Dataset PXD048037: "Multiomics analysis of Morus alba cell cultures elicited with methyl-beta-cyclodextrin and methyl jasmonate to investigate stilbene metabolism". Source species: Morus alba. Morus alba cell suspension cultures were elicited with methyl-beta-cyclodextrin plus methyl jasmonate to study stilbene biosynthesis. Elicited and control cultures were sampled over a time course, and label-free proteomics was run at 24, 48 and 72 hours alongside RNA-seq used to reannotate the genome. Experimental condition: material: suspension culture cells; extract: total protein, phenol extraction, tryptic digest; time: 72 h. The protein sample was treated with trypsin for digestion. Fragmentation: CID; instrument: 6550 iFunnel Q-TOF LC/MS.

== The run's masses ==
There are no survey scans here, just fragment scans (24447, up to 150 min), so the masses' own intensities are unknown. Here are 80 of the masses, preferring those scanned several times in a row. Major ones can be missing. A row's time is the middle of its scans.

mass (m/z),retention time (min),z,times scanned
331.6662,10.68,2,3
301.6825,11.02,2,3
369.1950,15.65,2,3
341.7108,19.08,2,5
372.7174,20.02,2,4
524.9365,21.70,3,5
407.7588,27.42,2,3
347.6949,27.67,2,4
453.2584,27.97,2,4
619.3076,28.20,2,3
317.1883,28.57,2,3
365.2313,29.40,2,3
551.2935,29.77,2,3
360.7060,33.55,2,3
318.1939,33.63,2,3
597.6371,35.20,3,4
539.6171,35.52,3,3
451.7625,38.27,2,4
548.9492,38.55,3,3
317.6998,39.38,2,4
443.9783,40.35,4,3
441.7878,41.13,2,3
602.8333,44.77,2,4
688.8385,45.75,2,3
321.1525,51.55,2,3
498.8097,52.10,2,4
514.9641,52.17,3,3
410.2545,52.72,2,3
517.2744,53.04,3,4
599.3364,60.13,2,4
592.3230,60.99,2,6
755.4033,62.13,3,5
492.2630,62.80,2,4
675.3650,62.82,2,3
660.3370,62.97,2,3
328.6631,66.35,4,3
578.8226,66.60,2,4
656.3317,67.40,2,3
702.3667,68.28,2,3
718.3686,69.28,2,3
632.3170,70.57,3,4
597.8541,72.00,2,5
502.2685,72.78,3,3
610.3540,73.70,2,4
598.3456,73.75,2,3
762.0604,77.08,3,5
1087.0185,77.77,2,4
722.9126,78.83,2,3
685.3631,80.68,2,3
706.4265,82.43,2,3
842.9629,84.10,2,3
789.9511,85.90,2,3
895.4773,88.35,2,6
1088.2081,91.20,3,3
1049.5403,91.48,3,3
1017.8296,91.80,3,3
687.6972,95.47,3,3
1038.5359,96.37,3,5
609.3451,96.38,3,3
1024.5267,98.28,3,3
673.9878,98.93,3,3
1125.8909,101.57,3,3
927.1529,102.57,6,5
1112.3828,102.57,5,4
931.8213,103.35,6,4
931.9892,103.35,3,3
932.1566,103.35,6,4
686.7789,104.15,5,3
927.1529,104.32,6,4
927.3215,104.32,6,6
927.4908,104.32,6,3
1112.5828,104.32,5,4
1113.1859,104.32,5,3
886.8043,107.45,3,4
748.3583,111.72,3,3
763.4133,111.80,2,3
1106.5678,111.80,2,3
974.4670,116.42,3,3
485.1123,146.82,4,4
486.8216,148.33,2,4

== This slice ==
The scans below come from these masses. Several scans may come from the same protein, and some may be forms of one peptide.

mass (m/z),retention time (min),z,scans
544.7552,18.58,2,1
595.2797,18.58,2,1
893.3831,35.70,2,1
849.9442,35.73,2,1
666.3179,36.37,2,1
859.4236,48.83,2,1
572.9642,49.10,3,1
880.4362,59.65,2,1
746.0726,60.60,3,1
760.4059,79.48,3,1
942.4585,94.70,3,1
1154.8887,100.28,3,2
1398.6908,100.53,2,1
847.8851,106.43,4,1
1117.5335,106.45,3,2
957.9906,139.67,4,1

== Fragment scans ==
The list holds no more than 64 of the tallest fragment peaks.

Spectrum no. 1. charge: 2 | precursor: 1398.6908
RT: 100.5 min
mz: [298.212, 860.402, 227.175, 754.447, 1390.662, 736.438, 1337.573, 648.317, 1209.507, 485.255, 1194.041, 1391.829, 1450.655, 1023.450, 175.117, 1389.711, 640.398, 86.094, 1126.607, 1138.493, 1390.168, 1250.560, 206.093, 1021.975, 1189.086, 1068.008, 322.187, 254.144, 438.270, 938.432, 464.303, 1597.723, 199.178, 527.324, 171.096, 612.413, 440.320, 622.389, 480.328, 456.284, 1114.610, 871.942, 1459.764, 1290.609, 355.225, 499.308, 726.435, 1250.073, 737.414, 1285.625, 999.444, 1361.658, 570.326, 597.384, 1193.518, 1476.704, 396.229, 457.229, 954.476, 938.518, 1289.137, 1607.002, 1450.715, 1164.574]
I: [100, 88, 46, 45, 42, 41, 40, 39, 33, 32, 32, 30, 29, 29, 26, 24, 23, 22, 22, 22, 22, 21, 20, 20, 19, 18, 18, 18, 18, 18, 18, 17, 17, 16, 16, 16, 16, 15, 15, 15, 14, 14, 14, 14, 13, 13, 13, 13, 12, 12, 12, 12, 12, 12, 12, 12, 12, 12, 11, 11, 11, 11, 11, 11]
Identified fragments: 298.212 [b3] | 860.402 [y6] | 227.175 [b2] | 754.447 [b8] | 1390.662 [precursor-NH3++ iso1] | 736.438 [b8-H2O] | 1337.573 [y10] | 648.317 [y4] | 1209.507 [y9] | 485.255 [y3] | 1450.655 [y11] | 1023.450 [y7] | 175.117 [y1] | 640.398 [b7] | 86.094 [immonium L/I] | 1138.493 [y8] | 1390.168 [precursor-NH3++] | 1021.975 [y16++] | 322.187 [y2] | 1597.723 [y12] | 199.178 [a2] | 622.389 [b7-H2O] | 1250.073 [y21++] | 737.414 [b8-NH3] | 1285.625 [y22++] | 938.518 [b10]
Best candidate: ILAIGTANPSNFFIQADYPDYYFR
Confidence: 99%
From: a variant or close relative of Chalcone synthase 3 (CHS3, A0A0M3STX2, Morus alba)

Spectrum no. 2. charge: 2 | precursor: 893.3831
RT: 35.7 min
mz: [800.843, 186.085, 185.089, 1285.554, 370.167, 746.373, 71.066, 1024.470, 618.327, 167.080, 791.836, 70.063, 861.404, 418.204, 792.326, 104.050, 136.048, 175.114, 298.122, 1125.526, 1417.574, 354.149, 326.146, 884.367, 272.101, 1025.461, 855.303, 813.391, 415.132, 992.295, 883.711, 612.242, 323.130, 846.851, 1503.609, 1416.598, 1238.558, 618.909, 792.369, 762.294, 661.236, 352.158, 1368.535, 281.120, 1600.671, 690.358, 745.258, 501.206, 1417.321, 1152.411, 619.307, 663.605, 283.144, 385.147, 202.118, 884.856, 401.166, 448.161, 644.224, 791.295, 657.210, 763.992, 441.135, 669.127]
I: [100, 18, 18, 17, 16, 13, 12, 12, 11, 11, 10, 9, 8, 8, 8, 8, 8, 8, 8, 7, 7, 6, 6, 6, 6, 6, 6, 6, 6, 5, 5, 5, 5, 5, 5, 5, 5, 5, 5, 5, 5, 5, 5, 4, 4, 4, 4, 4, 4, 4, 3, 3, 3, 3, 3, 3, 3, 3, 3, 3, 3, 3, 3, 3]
Identified fragments: 800.843 [y14++] | 186.085 [b2] | 1285.554 [y11] | 370.167 [b4] | 746.373 [y7] | 1024.470 [y9] | 618.327 [y5] | 791.836 [y14-H2O++] | 70.063 [immonium P] | 861.404 [y8] | 418.204 [y3] | 792.326 [y14-NH3++] | 104.050 [immonium M] | 1125.526 [y10] | 884.367 [precursor-H2O++] | 1503.609 [y13] | 1416.598 [y12] | 762.294 [b7] | 661.236 [b6] | 352.158 [b4-H2O] | 1368.535 [b13] | 1600.671 [y14] | 745.258 [b7-NH3] | 501.206 [b5] | 283.144 [b3] | 884.856 [precursor-NH3++] | 644.224 [b6-NH3]
Best candidate: ANPSMC[+57.0215]TYDGASINER
Confidence: 99%
From: Chalcone synthase 3 (CHS3, A0A0M3STX2, Morus alba)

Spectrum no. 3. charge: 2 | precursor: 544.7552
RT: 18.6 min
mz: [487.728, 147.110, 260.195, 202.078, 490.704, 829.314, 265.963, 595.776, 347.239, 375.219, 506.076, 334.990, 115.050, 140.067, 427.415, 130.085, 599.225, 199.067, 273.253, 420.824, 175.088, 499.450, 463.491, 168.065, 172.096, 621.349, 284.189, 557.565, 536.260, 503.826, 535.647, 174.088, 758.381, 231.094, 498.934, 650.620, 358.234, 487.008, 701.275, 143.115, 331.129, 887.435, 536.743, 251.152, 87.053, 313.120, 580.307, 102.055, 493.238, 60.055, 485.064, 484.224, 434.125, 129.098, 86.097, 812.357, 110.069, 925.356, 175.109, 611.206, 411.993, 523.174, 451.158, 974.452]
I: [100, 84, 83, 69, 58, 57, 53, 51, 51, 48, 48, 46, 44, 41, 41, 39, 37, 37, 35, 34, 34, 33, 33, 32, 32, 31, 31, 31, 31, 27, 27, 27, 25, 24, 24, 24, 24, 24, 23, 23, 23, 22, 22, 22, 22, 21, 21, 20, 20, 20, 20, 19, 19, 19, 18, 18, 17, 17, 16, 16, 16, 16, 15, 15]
Identified fragments: 487.728 [y8++] | 260.195 [y2] | 829.314 [b7] | 130.085 [y1-NH3] | 599.225 [b5] | 174.088 [a2] | 758.381 [y6] | 331.129 [b3] | 887.435 [y7] | 313.120 [b3-H2O] | 102.055 [immonium E] | 86.097 [immonium L/I] | 110.069 [immonium H] | 925.356 [b8-NH3] | 451.158 [b4-NH3] | 974.452 [y8]
Best candidate: NSEHMTELK
Confidence: 98%
From: Chalcone synthase 3 (CHS3, A0A0M3STX2, Morus alba)

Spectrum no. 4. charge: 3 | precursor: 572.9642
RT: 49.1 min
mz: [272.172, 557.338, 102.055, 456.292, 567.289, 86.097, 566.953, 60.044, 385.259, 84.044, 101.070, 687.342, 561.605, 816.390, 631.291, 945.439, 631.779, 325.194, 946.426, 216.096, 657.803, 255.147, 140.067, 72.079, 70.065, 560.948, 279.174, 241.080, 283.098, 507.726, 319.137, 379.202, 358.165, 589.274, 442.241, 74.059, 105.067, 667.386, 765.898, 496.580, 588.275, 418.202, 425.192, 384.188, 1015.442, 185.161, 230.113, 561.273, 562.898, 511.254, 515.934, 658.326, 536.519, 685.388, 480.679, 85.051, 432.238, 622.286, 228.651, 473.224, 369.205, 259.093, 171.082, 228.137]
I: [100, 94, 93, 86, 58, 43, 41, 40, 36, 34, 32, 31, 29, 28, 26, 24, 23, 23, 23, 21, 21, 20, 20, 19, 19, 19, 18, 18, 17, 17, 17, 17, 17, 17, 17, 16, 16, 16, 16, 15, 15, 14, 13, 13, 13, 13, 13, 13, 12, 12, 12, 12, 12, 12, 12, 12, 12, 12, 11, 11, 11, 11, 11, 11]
Identified fragments: 272.172 [y2] | 557.338 [y5] | 102.055 [immonium E] | 456.292 [y4] | 567.289 [precursor-NH3+++] | 86.097 [immonium L/I] | 566.953 [precursor-H2O+++] | 60.044 [immonium S] | 385.259 [y3] | 84.044 [immonium E-H2O] | 101.070 [immonium Q] | 687.342 [b7] | 816.390 [b8] | 945.439 [b9] | 216.096 [int(TN)] | 255.147 [y2-NH3] | 72.079 [immonium V] | 70.065 [immonium P] | 279.174 [y5++] | 241.080 [int(EE-H2O)] | 319.137 [int(NGF)] | 442.241 [y8-H2O++] | 74.059 [immonium T] | 667.386 [y6-H2O] | 588.275 [b6] | 384.188 [b4] | 1015.442 [b10-NH3] | 230.113 [int(QT)] | 658.326 [y12-H2O++] | 685.388 [y6] | 228.651 [y4++] | 259.093 [int(EE)]
Best candidate: APTNGFVEESQTAIPR
Confidence: 90%
From: Chalcone synthase 3 (CHS3, A0A0M3STX2, Morus alba)

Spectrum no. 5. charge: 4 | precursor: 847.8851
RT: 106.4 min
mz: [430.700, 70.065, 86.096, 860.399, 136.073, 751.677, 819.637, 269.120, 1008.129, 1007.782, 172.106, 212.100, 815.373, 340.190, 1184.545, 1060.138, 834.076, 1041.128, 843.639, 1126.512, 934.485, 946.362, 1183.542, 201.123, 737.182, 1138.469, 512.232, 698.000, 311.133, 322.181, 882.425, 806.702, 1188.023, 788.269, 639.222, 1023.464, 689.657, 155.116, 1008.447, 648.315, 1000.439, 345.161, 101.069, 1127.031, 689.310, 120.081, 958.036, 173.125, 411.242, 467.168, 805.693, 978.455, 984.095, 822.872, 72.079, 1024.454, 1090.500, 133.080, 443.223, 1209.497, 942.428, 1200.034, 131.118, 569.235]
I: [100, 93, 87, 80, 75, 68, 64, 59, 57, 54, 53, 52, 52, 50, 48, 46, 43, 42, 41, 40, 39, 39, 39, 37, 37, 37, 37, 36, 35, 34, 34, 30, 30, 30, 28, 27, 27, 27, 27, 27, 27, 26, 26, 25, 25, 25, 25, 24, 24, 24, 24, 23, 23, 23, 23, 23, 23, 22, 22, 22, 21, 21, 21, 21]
Identified fragments: 430.700 [y6++] | 70.065 [immonium P] | 86.096 [immonium L/I] | 860.399 [y6] | 136.073 [immonium Y] | 269.120 [b4] | 212.100 [b3] | 843.639 [precursor-NH3++++] | 1138.469 [y8] | 512.232 [y7++] | 322.181 [y2] | 1023.464 [y7] | 648.315 [y4] | 101.069 [immonium Q] | 120.081 [immonium F] | 72.079 [immonium V] | 1209.497 [y9]
Best candidate: GGPGVASILAIGTANPDNFFNQADYPDYYFR, carrying a calcium ion in place of two protons (+37.947 Da) at an undetermined site
Confidence: 40%
Runners-up: anything else (confidence 60%)
From: a variant or close relative of Chalcone synthase 3 (CHS3, A0A0M3STX2, Morus alba), if the peptide is right

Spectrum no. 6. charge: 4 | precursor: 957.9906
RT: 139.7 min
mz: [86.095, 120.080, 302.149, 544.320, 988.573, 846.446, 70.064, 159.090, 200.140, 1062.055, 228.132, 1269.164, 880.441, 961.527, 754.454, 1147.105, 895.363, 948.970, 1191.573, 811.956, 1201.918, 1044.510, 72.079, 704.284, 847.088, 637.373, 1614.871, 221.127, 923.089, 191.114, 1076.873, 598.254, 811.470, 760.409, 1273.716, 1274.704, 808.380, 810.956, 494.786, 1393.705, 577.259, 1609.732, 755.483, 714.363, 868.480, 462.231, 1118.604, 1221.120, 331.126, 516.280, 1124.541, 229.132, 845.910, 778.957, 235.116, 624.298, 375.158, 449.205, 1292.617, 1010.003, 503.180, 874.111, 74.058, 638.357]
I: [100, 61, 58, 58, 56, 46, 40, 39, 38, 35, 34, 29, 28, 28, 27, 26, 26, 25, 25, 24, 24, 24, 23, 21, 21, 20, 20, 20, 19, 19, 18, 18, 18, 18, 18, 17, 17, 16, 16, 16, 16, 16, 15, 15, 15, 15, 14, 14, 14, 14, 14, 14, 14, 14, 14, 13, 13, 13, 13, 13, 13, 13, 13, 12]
Identified fragments: 86.095 [immonium L/I] | 120.080 [immonium F] | 302.149 [int(PFG)] | 544.320 [y11++] | 988.573 [y10] | 846.446 [y23+++] | 70.064 [immonium P] | 159.090 [immonium W] | 200.140 [a2] | 1062.055 [y19++] | 228.132 [b2] | 1269.164 [y23++] | 754.454 [y8] | 1147.105 [y21++] | 1191.573 [b10] | 1044.510 [b9] | 72.079 [immonium V] | 637.373 [y12++] | 1273.716 [y12] | 810.956 [y15++] | 494.786 [y10++] | 1118.604 [y20++] | 449.205 [int(EAFT)] | 1292.617 [b11] | 1010.003 [y18-NH3++]
Best candidate: NILTC[+57.0215]LEEAFTPFGISDWNSLFWVPHPGGAAILR
Confidence: 90%
From: a variant or close relative of Chalcone synthase 3 (CHS3, A0A0M3STX2, Morus alba)

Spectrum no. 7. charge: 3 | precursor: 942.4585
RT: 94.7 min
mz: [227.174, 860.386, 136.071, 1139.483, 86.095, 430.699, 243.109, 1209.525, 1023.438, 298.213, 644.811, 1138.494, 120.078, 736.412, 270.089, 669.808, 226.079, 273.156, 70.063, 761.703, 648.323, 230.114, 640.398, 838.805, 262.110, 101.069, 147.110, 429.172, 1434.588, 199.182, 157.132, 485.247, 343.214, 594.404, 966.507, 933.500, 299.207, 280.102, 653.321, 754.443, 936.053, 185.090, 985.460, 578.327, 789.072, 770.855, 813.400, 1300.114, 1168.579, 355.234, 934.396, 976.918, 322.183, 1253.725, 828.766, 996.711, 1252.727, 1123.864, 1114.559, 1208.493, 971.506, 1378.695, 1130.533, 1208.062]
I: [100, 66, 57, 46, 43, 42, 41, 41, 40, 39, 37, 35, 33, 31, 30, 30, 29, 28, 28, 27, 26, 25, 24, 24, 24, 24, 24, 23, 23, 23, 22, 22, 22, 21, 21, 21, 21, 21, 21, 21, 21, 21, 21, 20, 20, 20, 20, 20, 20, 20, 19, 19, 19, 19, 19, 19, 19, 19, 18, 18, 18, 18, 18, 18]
Identified fragments: 227.174 [b2] | 860.386 [y6] | 86.095 [immonium L/I] | 430.699 [y6++] | 1023.438 [y7] | 298.213 [b3] | 1138.494 [y8] | 120.078 [immonium F] | 70.063 [immonium P] | 648.323 [y4] | 230.114 [int(GTA)] | 640.398 [b7] | 101.069 [immonium Q] | 199.182 [a2] | 485.247 [y3] | 754.443 [b8] | 1300.114 [y22++] | 355.234 [int(LAIG)] | 322.183 [y2]
Best candidate: ILAIGTANPSNFFNQVDYPDYYFR
Confidence: 90%
From: a variant or close relative of Chalcone synthase 3 (CHS3, A0A0M3STX2, Morus alba)

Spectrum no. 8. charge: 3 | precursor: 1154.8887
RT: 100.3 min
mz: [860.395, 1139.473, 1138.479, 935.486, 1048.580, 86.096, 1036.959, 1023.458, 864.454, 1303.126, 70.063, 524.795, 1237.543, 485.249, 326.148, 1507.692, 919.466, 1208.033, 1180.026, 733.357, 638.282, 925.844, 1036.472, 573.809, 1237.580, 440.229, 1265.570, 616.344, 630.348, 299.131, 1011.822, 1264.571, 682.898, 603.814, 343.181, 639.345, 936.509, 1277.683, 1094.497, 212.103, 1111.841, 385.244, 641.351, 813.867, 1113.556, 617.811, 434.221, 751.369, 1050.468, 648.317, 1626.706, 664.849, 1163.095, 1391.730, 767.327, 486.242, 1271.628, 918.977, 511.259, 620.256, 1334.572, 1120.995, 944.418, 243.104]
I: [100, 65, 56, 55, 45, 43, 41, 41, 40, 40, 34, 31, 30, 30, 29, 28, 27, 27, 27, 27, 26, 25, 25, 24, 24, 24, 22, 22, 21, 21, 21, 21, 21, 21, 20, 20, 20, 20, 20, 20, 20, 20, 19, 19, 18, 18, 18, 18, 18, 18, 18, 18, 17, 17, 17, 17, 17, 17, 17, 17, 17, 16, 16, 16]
Compared with scan 7, this peptide measures about 637.29 Da heavier. Shared peaks include scan 7's y3, y4, y6, y7 and y8. Moved by the same mass: that scan's b2 to 864.454 (b9 here), b3 to 935.486 (b10 here), b7 to 1277.683 (b14 here), b8 to 1391.730 (b15 here).
Identified fragments: 860.395 [y6] | 1139.473 [y8 iso1] | 1138.479 [y8] | 935.486 [b10] | 1048.580 [b11] | 86.096 [immonium L/I] | 1023.458 [y7] | 864.454 [b9] | 70.063 [immonium P] | 524.795 [b11++] | 1237.543 [y9] | 485.249 [y3] | 1208.033 [y20++] | 733.357 [b8-H2O] | 638.282 [b7] | 1036.472 [y16++] | 630.348 [b14-H2O++] | 1264.571 [y21++] | 639.345 [b14++] | 1277.683 [b14] | 212.103 [int(NP)] | 385.244 [int(ASIL)] | 813.867 [y12++] | 1113.556 [b22++] | 751.369 [b8] | 648.317 [y4] | 1626.706 [y12] | 1163.095 [b23++] | 1391.730 [b15] | 918.977 [b19++] | 944.418 [y14++]
Best candidate: GGHEVASILAIGTANPSNFFNQVDYPDYYFR
Confidence: 99%
From: a variant or close relative of Chalcone synthase 3 (CHS3, A0A0M3STX2, Morus alba)

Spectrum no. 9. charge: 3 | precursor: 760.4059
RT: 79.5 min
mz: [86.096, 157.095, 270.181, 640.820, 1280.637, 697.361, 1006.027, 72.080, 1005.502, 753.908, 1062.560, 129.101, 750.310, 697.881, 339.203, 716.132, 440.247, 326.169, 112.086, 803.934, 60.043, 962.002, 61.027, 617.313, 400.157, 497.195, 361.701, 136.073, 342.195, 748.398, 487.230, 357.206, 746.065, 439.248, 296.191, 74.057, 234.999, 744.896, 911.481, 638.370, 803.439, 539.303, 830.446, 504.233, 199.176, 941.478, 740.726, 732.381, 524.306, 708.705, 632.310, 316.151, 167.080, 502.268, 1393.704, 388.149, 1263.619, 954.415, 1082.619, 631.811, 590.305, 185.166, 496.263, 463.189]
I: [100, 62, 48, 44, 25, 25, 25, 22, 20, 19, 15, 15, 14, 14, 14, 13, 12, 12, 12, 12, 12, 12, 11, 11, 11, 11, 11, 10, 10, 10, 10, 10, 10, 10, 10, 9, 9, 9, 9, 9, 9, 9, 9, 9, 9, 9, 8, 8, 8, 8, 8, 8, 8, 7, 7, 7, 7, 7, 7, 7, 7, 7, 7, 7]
Identified fragments: 86.096 [immonium L/I] | 157.095 [b1] | 270.181 [b2] | 640.820 [y12++] | 1280.637 [y12] | 697.361 [y13++] | 72.080 [immonium V] | 1005.502 [y19++] | 753.908 [y14++] | 129.101 [a1] | 339.203 [b3-H2O] | 440.247 [b4-H2O] | 112.086 [immonium R-NH3] | 803.934 [y15++ iso1] | 962.002 [y18++] | 361.701 [y7-NH3++] | 744.896 [y14-H2O++] | 911.481 [y17++] | 638.370 [y6] | 803.439 [y15++] | 539.303 [y5] | 632.310 [y12-NH3++] | 316.151 [int(SEV)] | 1393.704 [y13] | 1263.619 [y12-NH3] | 631.811 [y12-H2O++]
Best candidate: [+43.0058]-LISTSEVILPNSENTVGGHLR
Confidence: 85%
Runners-up: anything else (confidence 15%)
From: a variant or close relative of Chalcone synthase 3 (CHS3, A0A0M3STX2, Morus alba)

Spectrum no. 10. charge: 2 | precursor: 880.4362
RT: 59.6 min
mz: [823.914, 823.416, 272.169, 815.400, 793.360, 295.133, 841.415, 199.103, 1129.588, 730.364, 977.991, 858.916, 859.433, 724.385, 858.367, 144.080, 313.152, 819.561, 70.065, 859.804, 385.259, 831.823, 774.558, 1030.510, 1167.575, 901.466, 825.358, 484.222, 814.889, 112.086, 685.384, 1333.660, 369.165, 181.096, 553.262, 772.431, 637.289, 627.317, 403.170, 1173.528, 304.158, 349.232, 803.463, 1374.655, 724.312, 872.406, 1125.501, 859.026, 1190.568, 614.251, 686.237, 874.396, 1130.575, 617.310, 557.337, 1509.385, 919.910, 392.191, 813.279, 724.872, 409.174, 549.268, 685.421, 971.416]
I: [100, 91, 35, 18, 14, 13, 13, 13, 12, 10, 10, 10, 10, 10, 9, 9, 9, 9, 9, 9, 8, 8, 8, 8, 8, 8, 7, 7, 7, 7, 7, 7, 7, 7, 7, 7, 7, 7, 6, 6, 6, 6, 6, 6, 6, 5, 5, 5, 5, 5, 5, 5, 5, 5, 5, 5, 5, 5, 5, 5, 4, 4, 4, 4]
Compared with scan 4, this peptide measures about 42.99 Da heavier. Recurring here: scan 4's y2, y3 and y5.
Identified fragments: 823.914 [y15++ iso1] | 823.416 [y15++] | 272.169 [y2] | 1129.588 [y10] | 730.364 [b7] | 313.152 [b3] | 70.065 [immonium P] | 385.259 [y3] | 1030.510 [y9] | 901.466 [y8] | 484.222 [b5] | 814.889 [y15-NH3++] | 112.086 [immonium R-NH3] | 1333.660 [y12] | 772.431 [y7] | 614.251 [b6-NH3] | 557.337 [y5] | 971.416 [b9-NH3]
Best candidate: [+43.0058]-APTNGFVEESQTAIPR
Confidence: 90%
From: Chalcone synthase 3 (CHS3, A0A0M3STX2, Morus alba)

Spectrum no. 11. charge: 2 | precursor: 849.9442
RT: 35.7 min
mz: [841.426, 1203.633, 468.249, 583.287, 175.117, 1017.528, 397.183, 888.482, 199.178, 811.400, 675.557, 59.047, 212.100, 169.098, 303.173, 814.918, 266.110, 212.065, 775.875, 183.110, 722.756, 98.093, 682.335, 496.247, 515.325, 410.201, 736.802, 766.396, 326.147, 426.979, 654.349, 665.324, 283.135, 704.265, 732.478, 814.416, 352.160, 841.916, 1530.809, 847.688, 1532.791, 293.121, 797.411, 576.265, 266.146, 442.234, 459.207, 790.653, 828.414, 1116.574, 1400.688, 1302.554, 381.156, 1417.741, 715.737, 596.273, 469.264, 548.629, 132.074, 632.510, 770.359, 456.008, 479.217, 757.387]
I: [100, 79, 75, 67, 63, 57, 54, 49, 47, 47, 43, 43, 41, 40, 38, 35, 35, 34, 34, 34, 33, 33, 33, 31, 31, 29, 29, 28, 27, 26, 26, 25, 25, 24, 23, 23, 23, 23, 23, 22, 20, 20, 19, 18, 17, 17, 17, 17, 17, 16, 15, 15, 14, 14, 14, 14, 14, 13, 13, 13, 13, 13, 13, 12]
Identified fragments: 841.426 [precursor-NH3++] | 1203.633 [y11] | 583.287 [b6] | 175.117 [y1] | 1017.528 [y9] | 397.183 [b4] | 888.482 [y8] | 811.400 [b8] | 212.100 [int(PN)] | 169.098 [b2] | 303.173 [y2] | 814.918 [y15++ iso1] | 266.110 [b3-NH3] | 682.335 [b7] | 496.247 [b5] | 515.325 [y4] | 654.349 [a7] | 665.324 [b7-NH3] | 283.135 [b3] | 814.416 [y15++] | 1530.809 [y14] | 1116.574 [y10] | 479.217 [b5-NH3] | 757.387 [y14-NH3++]
Best candidate: APNNVSVEGSQTVIQR
Confidence: 99%
From: a variant or close relative of Chalcone synthase 3 (CHS3, A0A0M3STX2, Morus alba)

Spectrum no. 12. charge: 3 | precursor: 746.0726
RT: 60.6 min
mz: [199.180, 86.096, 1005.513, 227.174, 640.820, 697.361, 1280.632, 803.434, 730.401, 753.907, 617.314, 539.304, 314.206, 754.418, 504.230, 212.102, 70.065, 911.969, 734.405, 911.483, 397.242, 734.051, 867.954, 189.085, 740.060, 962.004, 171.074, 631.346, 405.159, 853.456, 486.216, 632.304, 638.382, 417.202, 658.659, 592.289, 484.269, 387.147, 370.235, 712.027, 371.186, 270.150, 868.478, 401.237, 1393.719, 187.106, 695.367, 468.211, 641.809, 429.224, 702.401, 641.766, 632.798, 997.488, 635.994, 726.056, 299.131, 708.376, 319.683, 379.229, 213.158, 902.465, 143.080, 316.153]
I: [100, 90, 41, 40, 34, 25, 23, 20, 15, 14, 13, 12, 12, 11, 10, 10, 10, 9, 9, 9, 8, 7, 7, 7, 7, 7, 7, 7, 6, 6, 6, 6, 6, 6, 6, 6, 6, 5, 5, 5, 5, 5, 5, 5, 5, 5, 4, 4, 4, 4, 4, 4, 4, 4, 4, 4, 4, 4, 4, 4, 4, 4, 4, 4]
Compared with scan 9, this peptide measures about 43.00 Da lighter. The peaks in common include scan 9's y12++, y13, y13++, y14++, y15++, y17++, y18++ and y19++. Shifted by that mass: scan 9's b2 to 227.174.
Identified fragments: 199.180 [a2] | 86.096 [immonium L/I] | 1005.513 [y19++] | 227.174 [b2] | 640.820 [y12++] | 697.361 [y13++] | 1280.632 [y12] | 803.434 [y15++] | 730.401 [b7] | 753.907 [y14++] | 539.304 [y5] | 314.206 [b3] | 212.102 [int(PN)] | 70.065 [immonium P] | 911.483 [y17++] | 397.242 [b4-H2O] | 867.954 [y16++] | 189.085 [int(ST)] | 740.060 [precursor-H2O+++] | 962.004 [y18++] | 405.159 [int(STSE)] | 853.456 [y8] | 632.304 [y12-NH3++] | 638.382 [y6] | 592.289 [y11++] | 484.269 [b5-H2O] | 1393.719 [y13] | 702.401 [a7] | 708.376 [y20+++] | 213.158 [int(VI)] | 902.465 [y17-H2O++]
Best candidate: LISTSEVILPNSENTVGGHLR
Confidence: 99%
From: a variant or close relative of Chalcone synthase 3 (CHS3, A0A0M3STX2, Morus alba)

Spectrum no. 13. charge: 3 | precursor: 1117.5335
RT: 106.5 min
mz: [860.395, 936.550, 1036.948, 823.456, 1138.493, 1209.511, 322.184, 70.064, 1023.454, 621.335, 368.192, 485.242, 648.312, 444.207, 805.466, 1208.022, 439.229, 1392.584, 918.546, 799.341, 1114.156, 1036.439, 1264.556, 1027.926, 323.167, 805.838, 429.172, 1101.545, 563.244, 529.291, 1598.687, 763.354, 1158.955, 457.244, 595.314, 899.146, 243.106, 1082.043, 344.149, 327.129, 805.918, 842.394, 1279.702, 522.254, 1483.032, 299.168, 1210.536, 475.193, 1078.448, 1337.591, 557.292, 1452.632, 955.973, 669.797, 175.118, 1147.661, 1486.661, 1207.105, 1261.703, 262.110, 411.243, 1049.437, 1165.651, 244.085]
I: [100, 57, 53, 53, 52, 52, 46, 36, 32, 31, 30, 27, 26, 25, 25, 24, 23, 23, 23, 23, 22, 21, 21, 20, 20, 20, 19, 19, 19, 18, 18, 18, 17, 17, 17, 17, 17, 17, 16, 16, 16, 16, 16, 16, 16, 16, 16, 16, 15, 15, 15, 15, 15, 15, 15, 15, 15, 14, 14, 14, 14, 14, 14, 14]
Identified fragments: 860.395 [y6] | 936.550 [b11] | 823.456 [b10] | 1138.493 [y8] | 1209.511 [y9] | 322.184 [y2] | 70.064 [immonium P] | 1023.454 [y7] | 621.335 [b8-H2O] | 368.192 [b5] | 485.242 [y3] | 648.312 [y4] | 805.466 [b10-H2O] | 1208.022 [y20++] | 439.229 [b6] | 918.546 [b11-H2O] | 1036.439 [y16++] | 1264.556 [y21++] | 1027.926 [y16-NH3++] | 429.172 [int(NQAD)] | 1598.687 [y12] | 763.354 [y5] | 327.129 [int(NPD)] | 842.394 [y6-H2O] | 1279.702 [b15] | 1337.591 [y10] | 175.118 [y1] | 1147.661 [b14-H2O] | 1261.703 [b15-H2O] | 1165.651 [b14]
Best candidate: GGPGVASILAIGTANPDNFFNQADYPDYYFR
Confidence: 99%
From: a variant or close relative of Chalcone synthase 3 (CHS3, A0A0M3STX2, Morus alba)

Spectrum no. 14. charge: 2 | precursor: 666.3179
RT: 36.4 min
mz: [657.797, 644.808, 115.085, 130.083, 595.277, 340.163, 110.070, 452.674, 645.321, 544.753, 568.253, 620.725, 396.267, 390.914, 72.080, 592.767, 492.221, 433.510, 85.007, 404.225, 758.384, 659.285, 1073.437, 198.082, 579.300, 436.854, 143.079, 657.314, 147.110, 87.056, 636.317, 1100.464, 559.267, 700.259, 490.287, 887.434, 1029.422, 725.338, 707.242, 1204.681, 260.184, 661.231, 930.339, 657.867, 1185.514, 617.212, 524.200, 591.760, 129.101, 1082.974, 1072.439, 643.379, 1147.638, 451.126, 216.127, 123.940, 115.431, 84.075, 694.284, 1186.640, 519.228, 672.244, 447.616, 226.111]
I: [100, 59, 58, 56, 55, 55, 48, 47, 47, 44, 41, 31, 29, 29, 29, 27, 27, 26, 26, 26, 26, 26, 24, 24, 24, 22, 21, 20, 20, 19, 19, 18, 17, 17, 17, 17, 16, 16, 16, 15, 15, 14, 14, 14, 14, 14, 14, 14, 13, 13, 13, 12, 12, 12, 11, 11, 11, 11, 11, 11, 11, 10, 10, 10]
Relative to scan 3, this peptide measures about 243.13 Da heavier. Shared peaks include scan 3's y6 and y7. Shifted by that mass: that scan's b7 to 1072.439 (b9 here).
Identified fragments: 657.797 [precursor-NH3++] | 115.085 [a1] | 595.277 [y10++] | 340.163 [b3-H2O] | 110.070 [immonium H] | 544.753 [y9++] | 72.080 [immonium V] | 758.384 [y6] | 143.079 [b1] | 657.314 [precursor-H2O++] | 147.110 [y1] | 87.056 [immonium N] | 490.287 [y4] | 887.434 [y7] | 1185.514 [b10] | 129.101 [y1-H2O] | 1072.439 [b9] | 694.284 [b6-NH3]
Best candidate: [+43.0058]-VTNSEHMTELK
Confidence: 85%
Runners-up: anything else (confidence 15%)
From: Chalcone synthase 3 (CHS3, A0A0M3STX2, Morus alba)

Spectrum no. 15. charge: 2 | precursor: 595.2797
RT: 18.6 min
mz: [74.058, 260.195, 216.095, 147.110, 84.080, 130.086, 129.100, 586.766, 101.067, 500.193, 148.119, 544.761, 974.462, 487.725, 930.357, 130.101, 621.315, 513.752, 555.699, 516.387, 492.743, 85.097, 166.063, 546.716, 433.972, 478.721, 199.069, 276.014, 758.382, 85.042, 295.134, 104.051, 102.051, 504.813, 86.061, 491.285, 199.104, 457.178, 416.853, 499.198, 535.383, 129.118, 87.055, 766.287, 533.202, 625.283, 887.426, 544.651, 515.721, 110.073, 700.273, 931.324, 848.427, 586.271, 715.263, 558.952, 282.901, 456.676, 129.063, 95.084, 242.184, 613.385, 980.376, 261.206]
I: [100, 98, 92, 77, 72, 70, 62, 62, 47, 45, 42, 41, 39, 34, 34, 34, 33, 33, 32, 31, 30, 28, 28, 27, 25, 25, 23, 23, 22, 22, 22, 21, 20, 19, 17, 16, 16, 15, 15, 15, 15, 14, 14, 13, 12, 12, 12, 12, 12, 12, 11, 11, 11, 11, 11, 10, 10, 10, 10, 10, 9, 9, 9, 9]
Compared with scan 3, the neutral mass is about 101.05 Da heavier. Shared peaks include that scan's y2, y6, y7, y8 and y8++. Moved by the same mass: scan 3's b5 to 700.273 (b6 here), b7 to 930.357 (b8 here).
Identified fragments: 74.058 [a1] | 260.195 [y2] | 216.095 [b2] | 147.110 [y1] | 84.080 [immonium K-NH3] | 130.086 [y1-NH3] | 129.100 [y1-H2O] | 586.766 [precursor-NH3++] | 544.761 [y9++] | 974.462 [y8] | 487.725 [y8++] | 930.357 [b8] | 621.315 [y5] | 478.721 [y8-H2O++] | 199.069 [b2-NH3] | 758.382 [y6] | 104.051 [immonium M] | 457.178 [b8-NH3++] | 87.055 [immonium N] | 887.426 [y7] | 110.073 [immonium H] | 700.273 [b6] | 586.271 [precursor-H2O++] | 456.676 [b8-H2O++] | 242.184 [y2-H2O]
Best candidate: TNSEHMTELK
Confidence: 99%
From: Chalcone synthase 3 (CHS3, A0A0M3STX2, Morus alba)

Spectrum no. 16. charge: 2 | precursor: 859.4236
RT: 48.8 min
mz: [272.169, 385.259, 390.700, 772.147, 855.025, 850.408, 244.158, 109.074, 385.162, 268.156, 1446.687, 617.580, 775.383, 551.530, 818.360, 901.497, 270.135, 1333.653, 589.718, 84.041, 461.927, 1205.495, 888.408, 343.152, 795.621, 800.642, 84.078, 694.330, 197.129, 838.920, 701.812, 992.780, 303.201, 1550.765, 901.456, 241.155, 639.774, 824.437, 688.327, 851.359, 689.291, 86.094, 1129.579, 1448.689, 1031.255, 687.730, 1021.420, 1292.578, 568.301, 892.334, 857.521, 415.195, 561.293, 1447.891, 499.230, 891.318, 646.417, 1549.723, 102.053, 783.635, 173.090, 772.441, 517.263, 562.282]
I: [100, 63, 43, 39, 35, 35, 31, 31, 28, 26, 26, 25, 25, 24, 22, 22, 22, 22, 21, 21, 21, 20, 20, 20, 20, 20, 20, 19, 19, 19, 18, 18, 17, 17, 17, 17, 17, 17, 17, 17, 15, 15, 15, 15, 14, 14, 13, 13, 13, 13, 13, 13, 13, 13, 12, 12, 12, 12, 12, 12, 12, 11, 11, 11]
Relative to scan 10, the neutral mass is about 42.03 Da lighter. The peaks in common include scan 10's y2, y3, y7, y8, y10 and y12. Moved by the same mass: that scan's b7 to 688.327.
Identified fragments: 272.169 [y2] | 385.259 [y3] | 850.408 [precursor-H2O++] | 385.162 [b4] | 1446.687 [b14] | 775.383 [y14++] | 1333.653 [y12] | 901.456 [y8] | 688.327 [b7] | 86.094 [immonium L/I] | 1129.579 [y10] | 1448.689 [y13] | 1549.723 [y14] | 772.441 [y7]
Best candidate: APTN[+0.9840]GFVEESQTAIPR
Confidence: 99%
From: Chalcone synthase 3 (CHS3, A0A0M3STX2, Morus alba)

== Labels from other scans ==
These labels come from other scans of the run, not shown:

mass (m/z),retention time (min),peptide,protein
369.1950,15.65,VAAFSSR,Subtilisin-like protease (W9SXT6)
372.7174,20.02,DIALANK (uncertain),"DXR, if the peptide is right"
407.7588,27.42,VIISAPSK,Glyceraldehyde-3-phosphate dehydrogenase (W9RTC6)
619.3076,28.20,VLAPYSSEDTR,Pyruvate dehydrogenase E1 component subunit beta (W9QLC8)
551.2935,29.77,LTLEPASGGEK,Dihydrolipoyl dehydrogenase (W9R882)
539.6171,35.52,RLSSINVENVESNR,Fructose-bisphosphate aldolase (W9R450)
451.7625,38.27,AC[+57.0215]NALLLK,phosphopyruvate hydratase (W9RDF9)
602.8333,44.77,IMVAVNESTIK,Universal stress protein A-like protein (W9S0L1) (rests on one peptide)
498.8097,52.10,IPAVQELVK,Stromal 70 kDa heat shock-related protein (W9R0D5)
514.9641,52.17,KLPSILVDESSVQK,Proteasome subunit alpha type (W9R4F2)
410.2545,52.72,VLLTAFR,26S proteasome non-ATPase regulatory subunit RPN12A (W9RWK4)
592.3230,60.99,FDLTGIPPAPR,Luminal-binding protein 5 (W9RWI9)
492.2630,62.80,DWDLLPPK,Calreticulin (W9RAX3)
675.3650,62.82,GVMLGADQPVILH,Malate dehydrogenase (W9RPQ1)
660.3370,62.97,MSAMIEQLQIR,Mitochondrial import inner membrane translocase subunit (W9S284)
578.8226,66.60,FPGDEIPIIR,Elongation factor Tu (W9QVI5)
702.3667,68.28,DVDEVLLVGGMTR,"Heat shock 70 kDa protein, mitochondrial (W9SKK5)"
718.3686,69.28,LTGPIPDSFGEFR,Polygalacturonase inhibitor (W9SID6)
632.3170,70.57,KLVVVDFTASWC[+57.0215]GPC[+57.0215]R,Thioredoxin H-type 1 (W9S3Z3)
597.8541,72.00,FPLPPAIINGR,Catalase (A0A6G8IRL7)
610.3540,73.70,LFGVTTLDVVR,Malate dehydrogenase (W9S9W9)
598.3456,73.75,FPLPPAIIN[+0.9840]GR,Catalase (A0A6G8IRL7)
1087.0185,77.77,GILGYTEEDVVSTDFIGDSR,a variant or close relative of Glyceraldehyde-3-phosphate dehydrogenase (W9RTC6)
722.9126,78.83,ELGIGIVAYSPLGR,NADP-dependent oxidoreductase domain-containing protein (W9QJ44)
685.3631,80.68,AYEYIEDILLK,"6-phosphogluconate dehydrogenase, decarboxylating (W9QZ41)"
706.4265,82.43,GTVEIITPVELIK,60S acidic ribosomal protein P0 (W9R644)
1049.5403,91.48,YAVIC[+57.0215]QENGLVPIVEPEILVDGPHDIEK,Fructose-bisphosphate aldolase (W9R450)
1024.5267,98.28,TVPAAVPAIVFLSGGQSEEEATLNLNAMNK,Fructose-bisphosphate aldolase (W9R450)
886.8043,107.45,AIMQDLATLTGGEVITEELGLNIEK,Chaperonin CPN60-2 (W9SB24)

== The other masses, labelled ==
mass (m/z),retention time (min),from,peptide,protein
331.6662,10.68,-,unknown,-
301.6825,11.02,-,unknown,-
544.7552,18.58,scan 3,NSEHMTELK,CHS3
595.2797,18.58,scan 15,TNSEHMTELK,CHS3
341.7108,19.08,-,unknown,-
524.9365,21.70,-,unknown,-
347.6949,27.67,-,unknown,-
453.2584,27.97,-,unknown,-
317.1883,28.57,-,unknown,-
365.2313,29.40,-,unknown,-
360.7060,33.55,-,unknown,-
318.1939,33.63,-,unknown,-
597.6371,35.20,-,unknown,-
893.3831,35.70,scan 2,ANPSMC[+57.0215]TYDGASINER,CHS3
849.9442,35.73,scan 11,APNNVSVEGSQTVIQR,a variant or close relative of CHS3
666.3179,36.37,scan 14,[+43.0058]-VTNSEHMTELK,CHS3
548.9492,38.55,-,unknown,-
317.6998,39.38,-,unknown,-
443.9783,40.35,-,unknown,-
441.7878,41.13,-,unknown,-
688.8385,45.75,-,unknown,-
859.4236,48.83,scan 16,APTN[+0.9840]GFVEESQTAIPR,CHS3
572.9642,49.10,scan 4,APTNGFVEESQTAIPR,CHS3
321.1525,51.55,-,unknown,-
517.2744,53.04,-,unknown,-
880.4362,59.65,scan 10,[+43.0058]-APTNGFVEESQTAIPR,CHS3
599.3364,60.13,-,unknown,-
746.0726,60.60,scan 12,LISTSEVILPNSENTVGGHLR,a variant or close relative of CHS3
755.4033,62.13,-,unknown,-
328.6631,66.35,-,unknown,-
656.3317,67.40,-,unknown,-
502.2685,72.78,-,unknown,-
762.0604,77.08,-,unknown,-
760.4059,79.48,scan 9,[+43.0058]-LISTSEVILPNSENTVGGHLR,a variant or close relative of CHS3
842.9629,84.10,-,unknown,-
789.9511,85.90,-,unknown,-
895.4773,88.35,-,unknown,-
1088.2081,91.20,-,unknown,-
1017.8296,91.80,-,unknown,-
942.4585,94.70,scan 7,ILAIGTANPSNFFNQVDYPDYYFR,a variant or close relative of CHS3
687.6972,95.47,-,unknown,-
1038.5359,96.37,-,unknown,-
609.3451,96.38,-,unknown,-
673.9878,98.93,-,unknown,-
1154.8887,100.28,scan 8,GGHEVASILAIGTANPSNFFNQVDYPDYYFR,a variant or close relative of CHS3
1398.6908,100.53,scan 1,ILAIGTANPSNFFIQADYPDYYFR,a variant or close relative of CHS3
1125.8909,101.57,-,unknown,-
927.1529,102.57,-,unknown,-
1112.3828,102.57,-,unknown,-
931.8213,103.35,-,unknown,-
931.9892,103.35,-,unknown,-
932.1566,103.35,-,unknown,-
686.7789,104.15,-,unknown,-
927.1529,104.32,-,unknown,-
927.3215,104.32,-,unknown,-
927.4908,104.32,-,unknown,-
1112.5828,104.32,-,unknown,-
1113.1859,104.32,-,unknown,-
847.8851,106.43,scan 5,GGPGVASILAIGTANPDNFFNQADYPDYYFR with a calcium ion in place of two protons (+37.947 Da); the site is not settled (only a guess),"a variant or close relative of CHS3, if the peptide is right"
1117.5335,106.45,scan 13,GGPGVASILAIGTANPDNFFNQADYPDYYFR,a variant or close relative of CHS3
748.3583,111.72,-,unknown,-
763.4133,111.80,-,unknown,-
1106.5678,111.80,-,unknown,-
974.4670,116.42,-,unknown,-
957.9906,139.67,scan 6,NILTC[+57.0215]LEEAFTPFGISDWNSLFWVPHPGGAAILR,a variant or close relative of CHS3
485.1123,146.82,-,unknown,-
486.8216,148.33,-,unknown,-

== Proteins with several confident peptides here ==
- Scans 1, 2, 3, 4, 6, 7, 8, 9, 10, 11, 12, 13, 14, 15 and 16: 12 peptides of Chalcone synthase 3 (CHS3, A0A0M3STX2, Morus alba) or of its close relatives. Scan 5 may belong here too.